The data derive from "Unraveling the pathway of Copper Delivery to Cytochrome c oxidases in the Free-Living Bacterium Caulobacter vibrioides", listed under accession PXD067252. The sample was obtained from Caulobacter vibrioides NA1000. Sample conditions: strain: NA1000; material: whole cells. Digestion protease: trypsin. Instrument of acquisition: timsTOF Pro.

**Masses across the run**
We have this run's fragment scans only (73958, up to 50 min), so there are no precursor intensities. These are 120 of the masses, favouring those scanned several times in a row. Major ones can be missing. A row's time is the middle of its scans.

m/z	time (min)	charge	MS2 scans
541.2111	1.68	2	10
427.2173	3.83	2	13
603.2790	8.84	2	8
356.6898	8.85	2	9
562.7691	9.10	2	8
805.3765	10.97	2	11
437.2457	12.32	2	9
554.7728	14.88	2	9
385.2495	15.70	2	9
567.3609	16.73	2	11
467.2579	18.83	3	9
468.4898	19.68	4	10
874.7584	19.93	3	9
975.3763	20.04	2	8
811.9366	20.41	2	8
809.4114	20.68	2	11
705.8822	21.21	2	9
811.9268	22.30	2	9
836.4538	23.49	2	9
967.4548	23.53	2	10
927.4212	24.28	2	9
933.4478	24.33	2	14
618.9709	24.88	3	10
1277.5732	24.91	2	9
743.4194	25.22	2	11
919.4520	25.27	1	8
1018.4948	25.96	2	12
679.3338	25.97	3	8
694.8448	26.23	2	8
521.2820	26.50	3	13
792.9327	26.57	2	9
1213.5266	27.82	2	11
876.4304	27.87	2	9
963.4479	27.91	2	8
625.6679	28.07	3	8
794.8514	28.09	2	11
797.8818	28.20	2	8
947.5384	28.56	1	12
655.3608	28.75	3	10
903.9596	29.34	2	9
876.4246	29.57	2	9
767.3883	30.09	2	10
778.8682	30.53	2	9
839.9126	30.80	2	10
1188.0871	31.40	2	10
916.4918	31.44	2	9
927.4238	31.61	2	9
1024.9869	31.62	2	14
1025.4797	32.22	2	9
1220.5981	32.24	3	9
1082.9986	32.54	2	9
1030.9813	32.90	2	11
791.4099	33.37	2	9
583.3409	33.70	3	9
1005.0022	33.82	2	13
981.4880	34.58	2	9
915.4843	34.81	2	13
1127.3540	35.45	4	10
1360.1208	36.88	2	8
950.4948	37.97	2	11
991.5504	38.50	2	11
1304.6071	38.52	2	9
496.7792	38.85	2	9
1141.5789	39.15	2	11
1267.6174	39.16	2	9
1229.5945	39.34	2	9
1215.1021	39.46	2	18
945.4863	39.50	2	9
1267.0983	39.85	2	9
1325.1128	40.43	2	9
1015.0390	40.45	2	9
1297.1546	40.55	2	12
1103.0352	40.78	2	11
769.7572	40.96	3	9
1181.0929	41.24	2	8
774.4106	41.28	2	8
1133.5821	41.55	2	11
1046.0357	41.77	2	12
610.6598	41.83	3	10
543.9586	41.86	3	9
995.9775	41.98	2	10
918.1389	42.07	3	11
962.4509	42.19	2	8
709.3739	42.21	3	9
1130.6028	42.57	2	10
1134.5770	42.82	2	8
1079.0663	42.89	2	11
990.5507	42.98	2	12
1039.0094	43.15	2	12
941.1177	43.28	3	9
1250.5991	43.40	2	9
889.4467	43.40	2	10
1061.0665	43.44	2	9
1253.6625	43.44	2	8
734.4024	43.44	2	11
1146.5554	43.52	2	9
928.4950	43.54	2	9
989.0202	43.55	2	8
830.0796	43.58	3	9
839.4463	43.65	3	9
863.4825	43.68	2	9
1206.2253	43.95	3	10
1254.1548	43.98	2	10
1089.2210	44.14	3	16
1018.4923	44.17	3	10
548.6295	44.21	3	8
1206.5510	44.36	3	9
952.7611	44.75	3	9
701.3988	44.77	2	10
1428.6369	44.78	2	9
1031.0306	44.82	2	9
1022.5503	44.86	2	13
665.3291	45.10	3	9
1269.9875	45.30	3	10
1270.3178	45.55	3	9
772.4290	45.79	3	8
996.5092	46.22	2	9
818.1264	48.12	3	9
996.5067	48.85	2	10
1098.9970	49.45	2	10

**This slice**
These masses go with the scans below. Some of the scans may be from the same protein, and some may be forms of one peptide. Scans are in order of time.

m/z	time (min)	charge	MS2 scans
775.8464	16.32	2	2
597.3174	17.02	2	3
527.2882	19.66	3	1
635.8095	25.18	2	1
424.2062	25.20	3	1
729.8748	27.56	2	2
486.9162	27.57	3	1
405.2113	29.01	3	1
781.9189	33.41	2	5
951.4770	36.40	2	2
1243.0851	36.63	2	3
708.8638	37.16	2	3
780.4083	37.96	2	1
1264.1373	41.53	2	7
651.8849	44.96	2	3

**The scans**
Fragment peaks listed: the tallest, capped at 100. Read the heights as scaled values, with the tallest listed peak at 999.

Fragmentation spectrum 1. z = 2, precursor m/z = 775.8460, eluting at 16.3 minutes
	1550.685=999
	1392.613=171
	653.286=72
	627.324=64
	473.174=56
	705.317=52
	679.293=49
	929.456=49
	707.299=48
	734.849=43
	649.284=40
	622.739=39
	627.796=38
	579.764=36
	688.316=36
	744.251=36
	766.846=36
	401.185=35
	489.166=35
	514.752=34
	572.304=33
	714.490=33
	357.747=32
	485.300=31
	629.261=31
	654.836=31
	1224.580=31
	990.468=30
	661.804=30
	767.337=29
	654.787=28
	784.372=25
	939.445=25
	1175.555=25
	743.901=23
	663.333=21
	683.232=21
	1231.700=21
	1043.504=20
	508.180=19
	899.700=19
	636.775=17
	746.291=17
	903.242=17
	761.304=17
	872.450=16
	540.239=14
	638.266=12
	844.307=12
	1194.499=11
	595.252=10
ID: SASMMNGYHGRPDK
Confidence: probable
Protein: Long-chain-fatty-acid--CoA ligase (CCNA_03292, A0A0H3CCX6)
Fragment matches: 508.180 (b5) | 572.304 (y5) | 636.775 (b12-NH3++) | 653.286 (y11++) | 766.846 (parent-H2O++) | 767.337 (parent-NH3++) | 872.450 (y7) | 929.456 (y8) | 1043.504 (y9) | 1392.613 (y12) | 1550.685 (parent)

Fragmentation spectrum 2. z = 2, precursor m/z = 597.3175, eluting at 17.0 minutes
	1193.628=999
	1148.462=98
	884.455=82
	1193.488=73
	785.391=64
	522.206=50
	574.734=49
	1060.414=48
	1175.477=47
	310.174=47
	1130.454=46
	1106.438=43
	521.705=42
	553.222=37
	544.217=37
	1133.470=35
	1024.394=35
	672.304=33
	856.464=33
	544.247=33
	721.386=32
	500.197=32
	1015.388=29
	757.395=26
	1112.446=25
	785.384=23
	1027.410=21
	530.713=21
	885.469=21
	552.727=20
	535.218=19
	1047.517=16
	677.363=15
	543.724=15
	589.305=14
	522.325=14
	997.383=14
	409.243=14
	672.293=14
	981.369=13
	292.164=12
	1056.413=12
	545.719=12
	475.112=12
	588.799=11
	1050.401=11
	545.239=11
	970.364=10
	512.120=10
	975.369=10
ID: RDGQSQLVYK
Confidence: probable
Protein: RNA-binding protein Hfq (hfq, B8GW92)
Fragment matches: 292.164 (y2-H2O) | 310.174 (y2) | 409.243 (y3) | 522.325 (y4) | 544.247 (b5) | 588.799 (parent-NH3++) | 589.305 (parent-NH3++ isotope) | 672.304 (b6) | 757.395 (a7) | 785.391 (b7) | 856.464 (a8) | 884.455 (b8) | 1047.517 (b9) | 1193.628 (parent)

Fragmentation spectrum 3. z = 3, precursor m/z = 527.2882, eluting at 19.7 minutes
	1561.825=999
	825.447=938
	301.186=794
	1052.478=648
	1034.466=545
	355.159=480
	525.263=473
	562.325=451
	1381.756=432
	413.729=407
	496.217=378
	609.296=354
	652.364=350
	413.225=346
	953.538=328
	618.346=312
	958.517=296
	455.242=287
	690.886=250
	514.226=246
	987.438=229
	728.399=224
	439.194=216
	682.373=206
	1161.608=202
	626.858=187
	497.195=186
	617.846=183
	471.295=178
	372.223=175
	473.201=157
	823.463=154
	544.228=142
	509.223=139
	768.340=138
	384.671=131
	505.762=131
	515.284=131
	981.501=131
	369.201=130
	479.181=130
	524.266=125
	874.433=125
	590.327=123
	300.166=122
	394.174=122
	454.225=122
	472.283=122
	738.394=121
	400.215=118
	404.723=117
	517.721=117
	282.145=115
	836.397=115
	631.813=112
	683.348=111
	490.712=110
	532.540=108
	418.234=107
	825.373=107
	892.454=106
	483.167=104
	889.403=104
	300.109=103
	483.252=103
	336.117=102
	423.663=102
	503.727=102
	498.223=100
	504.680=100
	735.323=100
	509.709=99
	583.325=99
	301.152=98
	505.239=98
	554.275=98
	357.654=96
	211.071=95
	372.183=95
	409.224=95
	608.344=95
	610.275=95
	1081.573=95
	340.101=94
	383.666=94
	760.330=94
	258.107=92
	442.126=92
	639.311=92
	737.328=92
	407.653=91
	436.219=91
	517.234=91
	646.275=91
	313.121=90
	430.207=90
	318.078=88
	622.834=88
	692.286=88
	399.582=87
ID: QAEQGLKPGAEVAPGK
Confidence: confident
Protein: Uncharacterized protein (CCNA_03970, A0A0H3IWJ9)
Fragment matches: 258.107 (internal-GAE) | 301.152 (a3) | 301.186 (y3) | 355.159 (internal-PGAE) | 369.201 (b7-H2O++) | 372.223 (y4) | 413.225 (y9++) | 439.194 (b4-H2O) | 454.225 (internal-PGAEV) | 455.242 (b9++) | 471.295 (y5) | 496.217 (b5-H2O) | 497.195 (b5-NH3) | 514.226 (b5) | 525.263 (internal-PGAEVA) | 562.325 (y12++) | 609.296 (b6-H2O) | 610.275 (b6-NH3) | 617.846 (y13-NH3++) | 631.813 (b13-NH3++) | 728.399 (y8) | 825.447 (y9) | 892.454 (b9-NH3) | 953.538 (y10)

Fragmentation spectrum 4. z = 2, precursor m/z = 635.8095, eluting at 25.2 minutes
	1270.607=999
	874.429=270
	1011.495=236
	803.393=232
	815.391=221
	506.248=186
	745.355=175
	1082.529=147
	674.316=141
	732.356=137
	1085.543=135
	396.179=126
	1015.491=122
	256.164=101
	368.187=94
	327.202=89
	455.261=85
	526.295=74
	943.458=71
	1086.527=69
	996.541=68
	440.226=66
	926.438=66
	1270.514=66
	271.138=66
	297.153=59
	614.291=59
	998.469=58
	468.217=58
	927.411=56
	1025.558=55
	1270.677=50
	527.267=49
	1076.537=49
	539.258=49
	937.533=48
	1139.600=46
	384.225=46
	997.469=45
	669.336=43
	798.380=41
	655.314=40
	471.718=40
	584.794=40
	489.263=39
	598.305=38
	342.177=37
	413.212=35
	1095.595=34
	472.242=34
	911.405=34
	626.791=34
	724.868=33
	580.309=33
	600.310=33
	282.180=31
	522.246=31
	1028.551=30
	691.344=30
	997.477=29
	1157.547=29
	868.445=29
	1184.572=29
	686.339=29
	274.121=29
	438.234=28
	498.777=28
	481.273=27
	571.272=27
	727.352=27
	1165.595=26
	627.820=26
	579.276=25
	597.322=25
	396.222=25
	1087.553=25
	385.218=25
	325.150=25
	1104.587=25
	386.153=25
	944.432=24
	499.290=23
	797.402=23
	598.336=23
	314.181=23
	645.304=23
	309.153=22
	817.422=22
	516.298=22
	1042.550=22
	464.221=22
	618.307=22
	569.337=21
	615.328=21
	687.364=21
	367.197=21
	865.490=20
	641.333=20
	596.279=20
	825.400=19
ID: STAHAAGWQWR
Confidence: confident
Protein: Tryptophan halogenase (CCNA_00828, A0A0H3C4P5)
Fragment matches: 440.226 (a5) | 468.217 (b5) | 506.248 (y8++) | 539.258 (b6) | 596.279 (b7) | 732.356 (y5) | 803.393 (y6) | 874.429 (y7) | 1011.495 (y8) | 1082.529 (y9) | 1270.607 (parent)

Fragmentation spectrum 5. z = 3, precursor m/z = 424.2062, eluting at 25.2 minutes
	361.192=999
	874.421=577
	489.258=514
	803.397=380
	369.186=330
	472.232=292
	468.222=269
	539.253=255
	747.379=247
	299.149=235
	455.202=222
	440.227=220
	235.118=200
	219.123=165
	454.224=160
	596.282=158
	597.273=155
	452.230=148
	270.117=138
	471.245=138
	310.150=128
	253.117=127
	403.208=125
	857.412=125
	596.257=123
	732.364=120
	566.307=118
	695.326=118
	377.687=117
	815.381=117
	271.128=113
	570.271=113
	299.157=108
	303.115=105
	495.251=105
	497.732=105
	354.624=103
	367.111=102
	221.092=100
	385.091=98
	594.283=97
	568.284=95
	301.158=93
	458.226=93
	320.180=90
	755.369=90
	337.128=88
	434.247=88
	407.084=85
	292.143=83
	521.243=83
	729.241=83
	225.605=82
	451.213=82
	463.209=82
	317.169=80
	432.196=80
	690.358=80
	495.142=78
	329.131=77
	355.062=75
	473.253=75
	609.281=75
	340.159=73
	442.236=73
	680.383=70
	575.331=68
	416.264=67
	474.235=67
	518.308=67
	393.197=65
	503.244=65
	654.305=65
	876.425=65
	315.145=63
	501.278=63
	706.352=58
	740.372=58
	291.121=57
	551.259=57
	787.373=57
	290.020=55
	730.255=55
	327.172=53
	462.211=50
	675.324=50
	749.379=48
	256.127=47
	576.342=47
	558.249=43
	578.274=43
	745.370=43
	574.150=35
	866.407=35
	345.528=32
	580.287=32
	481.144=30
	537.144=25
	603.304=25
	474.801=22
Same neutral mass as scan 4, in a different charge state and at about the same time. Shared peaks include that scan's b5, b6, b7, y5, y6 and y7.
ID: STAHAAGWQWR
Confidence: confident
Protein: Tryptophan halogenase (CCNA_00828, A0A0H3C4P5)
Fragment matches: 225.605 (b5-H2O++) | 292.143 (internal-TAH-H2O) | 310.150 (internal-TAH) | 315.145 (internal-AGW) | 361.192 (y2) | 440.227 (a5) | 468.222 (b5) | 471.245 (y3-H2O) | 472.232 (y3-NH3) | 489.258 (y3) | 497.732 (y8-NH3++) | 521.243 (b6-H2O) | 539.253 (b6) | 558.249 (internal-GWQW) | 568.284 (a7) | 578.274 (b7-H2O) | 596.282 (b7) | 675.324 (y4) | 732.364 (y5) | 803.397 (y6) | 857.412 (y7-NH3) | 874.421 (y7)

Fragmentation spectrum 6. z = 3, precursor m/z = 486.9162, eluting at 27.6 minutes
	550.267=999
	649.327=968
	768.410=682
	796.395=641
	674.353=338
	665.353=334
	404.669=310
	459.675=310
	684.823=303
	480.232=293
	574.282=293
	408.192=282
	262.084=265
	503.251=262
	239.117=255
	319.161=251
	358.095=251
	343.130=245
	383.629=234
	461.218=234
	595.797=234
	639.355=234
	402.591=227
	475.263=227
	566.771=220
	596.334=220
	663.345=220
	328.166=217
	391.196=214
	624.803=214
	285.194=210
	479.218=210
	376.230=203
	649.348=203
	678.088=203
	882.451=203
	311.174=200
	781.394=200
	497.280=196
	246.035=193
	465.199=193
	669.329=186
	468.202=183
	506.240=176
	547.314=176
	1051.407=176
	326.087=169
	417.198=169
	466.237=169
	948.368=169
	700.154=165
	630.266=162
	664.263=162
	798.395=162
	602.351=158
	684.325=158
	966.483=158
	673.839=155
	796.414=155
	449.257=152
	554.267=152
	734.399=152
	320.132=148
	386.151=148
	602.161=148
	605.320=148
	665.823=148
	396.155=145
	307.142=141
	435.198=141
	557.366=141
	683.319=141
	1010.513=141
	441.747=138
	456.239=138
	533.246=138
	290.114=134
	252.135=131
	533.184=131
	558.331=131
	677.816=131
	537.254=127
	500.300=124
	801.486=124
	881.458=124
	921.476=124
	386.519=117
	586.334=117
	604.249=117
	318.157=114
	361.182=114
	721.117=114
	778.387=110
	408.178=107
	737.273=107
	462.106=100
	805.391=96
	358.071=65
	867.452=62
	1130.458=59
ID: LPTHEAFIAATC(+57.02)K
Confidence: confident
Protein: Tryptophan halogenase (CCNA_00828, A0A0H3C4P5)
Fragment matches: 290.114 (y2-NH3) | 307.142 (y2) | 408.192 (y3) | 449.257 (b4) | 461.218 (y4-H2O) | 533.246 (y5-NH3) | 550.267 (y5) | 574.282 (y10++) | 624.803 (y11++) | 649.327 (b6) | 663.345 (y6) | 683.319 (internal-PTHEAF) | 778.387 (b7-H2O) | 796.395 (b7) | 881.458 (y8) | 1010.513 (y9)

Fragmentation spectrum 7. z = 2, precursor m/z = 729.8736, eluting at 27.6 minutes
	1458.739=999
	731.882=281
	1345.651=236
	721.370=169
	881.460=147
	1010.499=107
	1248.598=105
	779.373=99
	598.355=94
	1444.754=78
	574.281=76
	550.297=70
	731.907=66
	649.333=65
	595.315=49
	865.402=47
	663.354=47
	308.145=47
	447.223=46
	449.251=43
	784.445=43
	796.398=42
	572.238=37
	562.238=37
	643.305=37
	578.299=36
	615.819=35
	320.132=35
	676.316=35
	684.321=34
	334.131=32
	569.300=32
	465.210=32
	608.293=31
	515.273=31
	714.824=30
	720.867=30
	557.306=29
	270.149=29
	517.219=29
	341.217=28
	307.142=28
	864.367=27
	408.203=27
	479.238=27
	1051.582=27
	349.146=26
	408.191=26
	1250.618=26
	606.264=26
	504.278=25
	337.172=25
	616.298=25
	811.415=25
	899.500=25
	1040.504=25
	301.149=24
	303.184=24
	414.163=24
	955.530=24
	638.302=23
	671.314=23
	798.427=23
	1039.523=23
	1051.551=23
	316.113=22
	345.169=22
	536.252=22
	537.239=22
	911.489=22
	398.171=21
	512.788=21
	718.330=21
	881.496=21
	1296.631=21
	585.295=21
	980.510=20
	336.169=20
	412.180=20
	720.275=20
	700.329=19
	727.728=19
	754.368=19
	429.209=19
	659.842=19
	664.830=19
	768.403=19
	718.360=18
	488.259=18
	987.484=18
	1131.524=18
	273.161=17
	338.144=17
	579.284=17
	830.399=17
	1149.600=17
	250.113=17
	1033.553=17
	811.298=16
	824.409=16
Same neutral mass as scan 6, in a different charge state and at about the same time. Shared peaks include scan 6's b6, b7, y2, y3, y6, y8, y9 and y10++.
ID: LPTHEAFIAATC(+57.02)K
Confidence: confident
Protein: Tryptophan halogenase (CCNA_00828, A0A0H3C4P5)
Fragment matches: 307.142 (y2) | 336.169 (internal-PTH) | 338.144 (internal-HEA) | 408.191 (y3) | 449.251 (b4) | 465.210 (internal-PTHE) | 550.297 (a5) | 574.281 (y10++) | 578.299 (b5) | 616.298 (y11-NH3++) | 649.333 (b6) | 663.354 (y6) | 664.830 (y12-NH3++) | 720.867 (parent-H2O++) | 721.370 (parent-NH3++) | 768.403 (a7) | 796.398 (b7) | 881.460 (y8) | 980.510 (b9) | 1010.499 (y9) | 1033.553 (b10-H2O) | 1051.551 (b10) | 1248.598 (y11) | 1345.651 (y12) | 1458.739 (parent)

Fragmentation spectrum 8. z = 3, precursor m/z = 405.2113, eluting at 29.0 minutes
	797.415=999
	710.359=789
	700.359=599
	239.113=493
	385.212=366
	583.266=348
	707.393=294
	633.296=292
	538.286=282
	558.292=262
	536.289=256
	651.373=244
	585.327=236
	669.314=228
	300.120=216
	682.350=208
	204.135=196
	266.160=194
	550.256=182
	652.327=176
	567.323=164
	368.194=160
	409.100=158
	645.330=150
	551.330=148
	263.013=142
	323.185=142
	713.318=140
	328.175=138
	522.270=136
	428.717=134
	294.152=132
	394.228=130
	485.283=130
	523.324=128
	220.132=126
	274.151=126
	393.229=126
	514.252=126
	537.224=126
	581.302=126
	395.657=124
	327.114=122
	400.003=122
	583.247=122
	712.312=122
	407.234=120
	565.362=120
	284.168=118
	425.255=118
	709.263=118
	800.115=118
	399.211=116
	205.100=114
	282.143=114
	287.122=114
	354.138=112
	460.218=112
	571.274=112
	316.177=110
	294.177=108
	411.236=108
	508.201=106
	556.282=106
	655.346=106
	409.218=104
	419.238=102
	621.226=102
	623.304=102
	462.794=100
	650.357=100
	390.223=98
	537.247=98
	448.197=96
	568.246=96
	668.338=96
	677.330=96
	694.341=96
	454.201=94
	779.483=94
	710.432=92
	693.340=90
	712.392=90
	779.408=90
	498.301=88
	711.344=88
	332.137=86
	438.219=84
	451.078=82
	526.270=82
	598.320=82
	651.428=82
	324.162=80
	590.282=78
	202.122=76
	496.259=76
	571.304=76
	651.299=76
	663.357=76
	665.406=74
ID: TMAIPDSLTHK
Confidence: confident
Protein: Tryptophan halogenase (CCNA_00828, A0A0H3C4P5)
Fragment matches: 205.100 (a2) | 266.160 (y2-H2O) | 284.168 (y2) | 300.120 (internal-PDS) | 368.194 (y3-NH3) | 385.212 (y3) | 399.211 (y7++) | 496.259 (b5-H2O) | 498.301 (y4) | 567.323 (y5-H2O) | 585.327 (y5) | 682.350 (y6-H2O) | 700.359 (y6) | 779.408 (y7-H2O) | 797.415 (y7)

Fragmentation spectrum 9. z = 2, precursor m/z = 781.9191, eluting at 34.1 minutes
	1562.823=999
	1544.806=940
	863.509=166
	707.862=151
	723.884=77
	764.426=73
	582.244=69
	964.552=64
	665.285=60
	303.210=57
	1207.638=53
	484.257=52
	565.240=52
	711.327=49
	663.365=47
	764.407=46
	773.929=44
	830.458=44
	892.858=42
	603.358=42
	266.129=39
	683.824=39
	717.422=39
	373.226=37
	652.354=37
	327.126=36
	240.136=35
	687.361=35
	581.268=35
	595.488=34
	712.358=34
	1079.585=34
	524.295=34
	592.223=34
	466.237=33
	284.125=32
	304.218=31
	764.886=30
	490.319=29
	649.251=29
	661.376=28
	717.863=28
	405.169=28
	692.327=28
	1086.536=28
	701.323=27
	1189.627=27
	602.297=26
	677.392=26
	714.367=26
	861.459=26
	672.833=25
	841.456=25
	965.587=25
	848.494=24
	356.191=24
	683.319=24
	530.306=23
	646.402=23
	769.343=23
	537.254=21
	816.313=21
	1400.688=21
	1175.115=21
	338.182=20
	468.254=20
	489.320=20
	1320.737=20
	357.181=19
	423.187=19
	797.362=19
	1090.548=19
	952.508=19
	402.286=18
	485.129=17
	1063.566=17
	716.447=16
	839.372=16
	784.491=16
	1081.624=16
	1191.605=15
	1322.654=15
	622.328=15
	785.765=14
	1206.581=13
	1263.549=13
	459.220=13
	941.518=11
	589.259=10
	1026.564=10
ID: QNLQDTFLNSVRK
Confidence: confident
Protein: RNA-binding protein Hfq (hfq, B8GW92)
Fragment matches: 303.210 (y2) | 338.182 (b3-H2O) | 356.191 (b3) | 402.286 (y3) | 466.237 (b4-H2O) | 484.257 (b4) | 489.320 (y4) | 581.268 (b5-H2O) | 582.244 (b5-NH3) | 603.358 (y5) | 652.354 (y11-NH3++) | 716.447 (y6) | 863.509 (y7) | 964.552 (y8) | 1079.585 (y9) | 1189.627 (y10-H2O) | 1207.638 (y10) | 1320.737 (y11) | 1562.823 (parent)

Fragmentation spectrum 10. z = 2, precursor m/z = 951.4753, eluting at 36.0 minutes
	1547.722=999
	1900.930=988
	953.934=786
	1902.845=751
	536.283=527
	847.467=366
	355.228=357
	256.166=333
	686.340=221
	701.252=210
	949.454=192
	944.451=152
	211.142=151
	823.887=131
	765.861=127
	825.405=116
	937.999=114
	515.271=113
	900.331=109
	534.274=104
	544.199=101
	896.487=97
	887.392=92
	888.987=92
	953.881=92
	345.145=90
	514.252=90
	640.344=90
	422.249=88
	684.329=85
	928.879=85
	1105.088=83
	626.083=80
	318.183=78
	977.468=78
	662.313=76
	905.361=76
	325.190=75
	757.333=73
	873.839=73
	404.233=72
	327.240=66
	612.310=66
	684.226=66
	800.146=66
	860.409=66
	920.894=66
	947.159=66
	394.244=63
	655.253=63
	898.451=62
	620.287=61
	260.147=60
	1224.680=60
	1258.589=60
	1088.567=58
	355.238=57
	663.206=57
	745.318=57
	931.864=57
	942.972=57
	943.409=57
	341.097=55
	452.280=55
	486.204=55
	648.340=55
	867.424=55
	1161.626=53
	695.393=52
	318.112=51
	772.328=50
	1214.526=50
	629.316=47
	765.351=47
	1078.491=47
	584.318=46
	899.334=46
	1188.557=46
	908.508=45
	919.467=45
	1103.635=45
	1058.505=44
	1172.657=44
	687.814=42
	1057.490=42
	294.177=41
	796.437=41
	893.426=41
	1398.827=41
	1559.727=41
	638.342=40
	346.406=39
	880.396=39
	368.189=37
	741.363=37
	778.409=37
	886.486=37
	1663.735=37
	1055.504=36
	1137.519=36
ID: ALAVPC(+57.02)ENAEPLTPYTR
Confidence: probable
Protein: Tryptophan halogenase (CCNA_00828, A0A0H3C4P5)
Fragment matches: 256.166 (b3) | 327.240 (a4) | 355.238 (b4) | 452.280 (b5) | 486.204 (internal-VPC(+57.02)E) | 515.271 (y9-H2O++) | 536.283 (y4) | 612.310 (b6) | 701.252 (internal-PC(+57.02)ENAE) | 741.363 (b7) | 765.351 (y13-H2O++) | 765.861 (y13-NH3++) | 823.887 (y14++) | 847.467 (y7) | 942.972 (parent-NH3++) | 1055.504 (b10) | 1547.722 (y13)

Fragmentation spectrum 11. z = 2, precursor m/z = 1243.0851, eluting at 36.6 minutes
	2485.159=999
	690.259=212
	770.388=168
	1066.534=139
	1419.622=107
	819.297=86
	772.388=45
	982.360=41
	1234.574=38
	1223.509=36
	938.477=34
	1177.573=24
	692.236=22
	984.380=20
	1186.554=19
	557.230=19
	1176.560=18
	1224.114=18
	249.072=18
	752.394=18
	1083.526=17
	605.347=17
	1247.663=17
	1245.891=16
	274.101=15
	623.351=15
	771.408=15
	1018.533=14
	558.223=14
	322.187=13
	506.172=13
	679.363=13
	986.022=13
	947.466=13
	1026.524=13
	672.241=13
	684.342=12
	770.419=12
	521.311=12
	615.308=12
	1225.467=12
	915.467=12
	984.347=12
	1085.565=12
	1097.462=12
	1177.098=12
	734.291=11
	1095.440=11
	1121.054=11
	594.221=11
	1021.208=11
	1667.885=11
ID: HAISTIM(+15.99)PAQPVQLYEPSADADD
Confidence: confident
Protein: RNA-binding protein Hfq (hfq, B8GW92)
Fragment matches: 249.072 (y2) | 274.101 (internal-SAD) | 322.187 (b3) | 506.172 (y5) | 605.347 (b6-H2O) | 623.351 (b6) | 672.241 (y7-H2O) | 690.259 (y7) | 752.394 (b14++) | 770.388 (b7) | 819.297 (y8) | 938.477 (b9) | 982.360 (y9) | 1066.534 (b10) | 1083.526 (b20++) | 1095.440 (y10) | 1176.560 (b22++) | 1223.509 (y11) | 1234.574 (parent-NH3++) | 1419.622 (y13) | 2485.159 (parent)

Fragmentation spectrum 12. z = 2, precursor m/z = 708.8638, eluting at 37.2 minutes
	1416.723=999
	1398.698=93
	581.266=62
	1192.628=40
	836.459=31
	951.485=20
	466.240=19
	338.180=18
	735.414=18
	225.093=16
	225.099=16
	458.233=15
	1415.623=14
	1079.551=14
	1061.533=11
ID: unknown

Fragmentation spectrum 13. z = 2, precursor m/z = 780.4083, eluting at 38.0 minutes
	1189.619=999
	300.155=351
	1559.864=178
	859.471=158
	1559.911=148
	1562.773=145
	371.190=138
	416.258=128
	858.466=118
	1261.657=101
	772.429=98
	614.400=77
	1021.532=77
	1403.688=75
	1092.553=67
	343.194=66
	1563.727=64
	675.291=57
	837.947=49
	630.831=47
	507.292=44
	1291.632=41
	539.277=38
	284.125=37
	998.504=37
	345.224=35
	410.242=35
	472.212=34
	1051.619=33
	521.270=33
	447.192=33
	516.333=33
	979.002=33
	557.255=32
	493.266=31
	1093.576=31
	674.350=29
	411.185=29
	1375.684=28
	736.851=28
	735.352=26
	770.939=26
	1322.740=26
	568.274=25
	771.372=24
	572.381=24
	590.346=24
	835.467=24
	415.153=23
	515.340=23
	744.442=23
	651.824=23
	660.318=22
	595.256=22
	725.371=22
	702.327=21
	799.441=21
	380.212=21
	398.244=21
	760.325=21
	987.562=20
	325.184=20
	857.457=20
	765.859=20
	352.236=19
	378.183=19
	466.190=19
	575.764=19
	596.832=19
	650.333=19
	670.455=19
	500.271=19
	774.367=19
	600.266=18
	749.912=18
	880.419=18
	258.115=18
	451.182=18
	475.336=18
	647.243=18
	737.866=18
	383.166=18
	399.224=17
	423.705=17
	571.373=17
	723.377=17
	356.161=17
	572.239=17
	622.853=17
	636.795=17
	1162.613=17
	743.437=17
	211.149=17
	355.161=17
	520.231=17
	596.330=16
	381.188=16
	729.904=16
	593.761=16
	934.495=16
ID: LADAPAYDEVVAAVR
Confidence: confident
Protein: Tryptophan halogenase (CCNA_00828, A0A0H3C4P5)
Fragment matches: 284.125 (internal-DAP) | 300.155 (b3) | 343.194 (a4) | 345.224 (y3) | 355.161 (internal-ADAP) | 371.190 (b4) | 399.224 (internal-EVVA) | 416.258 (y4) | 521.270 (b6-H2O) | 539.277 (b6) | 614.400 (y6) | 630.831 (y12++) | 743.437 (y7) | 858.466 (y8) | 1021.532 (y9) | 1092.553 (y10) | 1189.619 (y11) | 1375.684 (y13)

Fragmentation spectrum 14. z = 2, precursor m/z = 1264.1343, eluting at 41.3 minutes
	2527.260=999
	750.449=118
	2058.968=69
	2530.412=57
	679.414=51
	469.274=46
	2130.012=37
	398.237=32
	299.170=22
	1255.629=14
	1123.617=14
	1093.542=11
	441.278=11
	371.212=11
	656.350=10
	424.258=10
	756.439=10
ID: AGVAVAPIAPSSTPESIAGMVADC(+57.02)GAK
Confidence: possible
Protein: Long-chain-fatty-acid--CoA ligase (CCNA_03292, A0A0H3CCX6), if the peptide is right
Fragment matches: 299.170 (b4) | 398.237 (b5) | 441.278 (a6) | 469.274 (b6) | 679.414 (b8) | 750.449 (b9) | 2058.968 (y21) | 2130.012 (y22)

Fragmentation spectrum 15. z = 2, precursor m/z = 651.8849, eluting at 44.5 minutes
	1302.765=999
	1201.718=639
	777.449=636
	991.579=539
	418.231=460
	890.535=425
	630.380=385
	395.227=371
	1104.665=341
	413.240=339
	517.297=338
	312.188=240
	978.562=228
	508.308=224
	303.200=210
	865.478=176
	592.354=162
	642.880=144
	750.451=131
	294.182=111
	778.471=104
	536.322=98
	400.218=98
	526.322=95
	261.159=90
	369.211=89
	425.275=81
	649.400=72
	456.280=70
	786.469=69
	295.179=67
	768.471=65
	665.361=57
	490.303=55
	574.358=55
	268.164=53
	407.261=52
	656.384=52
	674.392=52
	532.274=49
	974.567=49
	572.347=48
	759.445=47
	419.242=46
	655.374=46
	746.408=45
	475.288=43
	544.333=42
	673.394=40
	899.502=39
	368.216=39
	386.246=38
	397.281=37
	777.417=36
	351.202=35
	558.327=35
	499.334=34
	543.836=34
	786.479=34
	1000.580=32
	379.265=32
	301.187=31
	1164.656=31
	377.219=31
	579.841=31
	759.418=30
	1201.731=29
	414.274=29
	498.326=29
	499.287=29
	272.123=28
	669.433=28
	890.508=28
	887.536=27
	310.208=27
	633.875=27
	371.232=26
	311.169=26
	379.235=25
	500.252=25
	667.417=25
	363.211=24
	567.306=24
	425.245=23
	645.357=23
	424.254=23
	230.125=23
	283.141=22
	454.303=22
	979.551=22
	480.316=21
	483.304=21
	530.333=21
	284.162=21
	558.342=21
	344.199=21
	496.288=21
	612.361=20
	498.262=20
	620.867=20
ID: TPLTIFLVN(+0.98)GVK
Confidence: confident
Protein: RNA-binding protein Hfq (hfq, B8GW92)
Fragment matches: 261.159 (internal-IF) | 272.123 (internal-VN(+0.98)G) | 294.182 (b3-H2O) | 303.200 (y3) | 312.188 (b3) | 395.227 (b4-H2O) | 400.218 (y4-H2O) | 413.240 (b4) | 418.231 (y4) | 425.275 (internal-PLTI) | 475.288 (internal-LTIF) | 496.288 (y9++) | 498.326 (a5) | 508.308 (b5-H2O) | 517.297 (y5) | 526.322 (b5) | 543.836 (y10-H2O++) | 544.333 (y10-H2O++ isotope) | 572.347 (internal-PLTIF) | 592.354 (y11-H2O++) | 630.380 (y6) | 642.880 (parent-H2O++) | 655.374 (b6-H2O) | 673.394 (b6) | 768.471 (b7-H2O) | 777.449 (y7) | 786.479 (b7) | 890.535 (y8) | 974.567 (y9-NH3) | 991.579 (y9) | 1000.580 (b9) | 1104.665 (y10) | 1201.718 (y11) | 1302.765 (parent)

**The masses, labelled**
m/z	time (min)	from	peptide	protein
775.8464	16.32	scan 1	SASMMNGYHGRPDK	Long-chain-fatty-acid--CoA ligase (A0A0H3CCX6)
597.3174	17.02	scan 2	RDGQSQLVYK	hfq
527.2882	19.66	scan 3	QAEQGLKPGAEVAPGK	Uncharacterized protein (A0A0H3IWJ9)
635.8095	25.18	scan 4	STAHAAGWQWR	Tryptophan halogenase (A0A0H3C4P5)
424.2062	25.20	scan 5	STAHAAGWQWR	Tryptophan halogenase (A0A0H3C4P5)
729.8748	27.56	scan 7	LPTHEAFIAATC(+57.02)K	Tryptophan halogenase (A0A0H3C4P5)
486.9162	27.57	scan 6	LPTHEAFIAATC(+57.02)K	Tryptophan halogenase (A0A0H3C4P5)
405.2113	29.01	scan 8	TMAIPDSLTHK	Tryptophan halogenase (A0A0H3C4P5)
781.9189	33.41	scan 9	QNLQDTFLNSVRK	hfq
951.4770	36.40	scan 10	ALAVPC(+57.02)ENAEPLTPYTR	Tryptophan halogenase (A0A0H3C4P5)
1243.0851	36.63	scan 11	HAISTIM(+15.99)PAQPVQLYEPSADADD	hfq
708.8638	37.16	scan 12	unknown	-
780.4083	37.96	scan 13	LADAPAYDEVVAAVR	Tryptophan halogenase (A0A0H3C4P5)
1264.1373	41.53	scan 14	AGVAVAPIAPSSTPESIAGMVADC(+57.02)GAK (uncertain)	Long-chain-fatty-acid--CoA ligase (A0A0H3CCX6), if the peptide is right
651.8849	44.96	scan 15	TPLTIFLVN(+0.98)GVK	hfq

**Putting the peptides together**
- Scans 2, 9, 11 and 15: 4 peptides of RNA-binding protein Hfq (hfq, B8GW92). These scans cover residues 7-19, 22-33 and 50-82 of its 82 residues.
- Scans 4, 5, 6, 7, 8, 10 and 13: 5 peptides of Tryptophan halogenase (CCNA_00828, A0A0H3C4P5). These scans cover residues 246-273, 410-420, 460-474 and 487-499 of its 504 residues.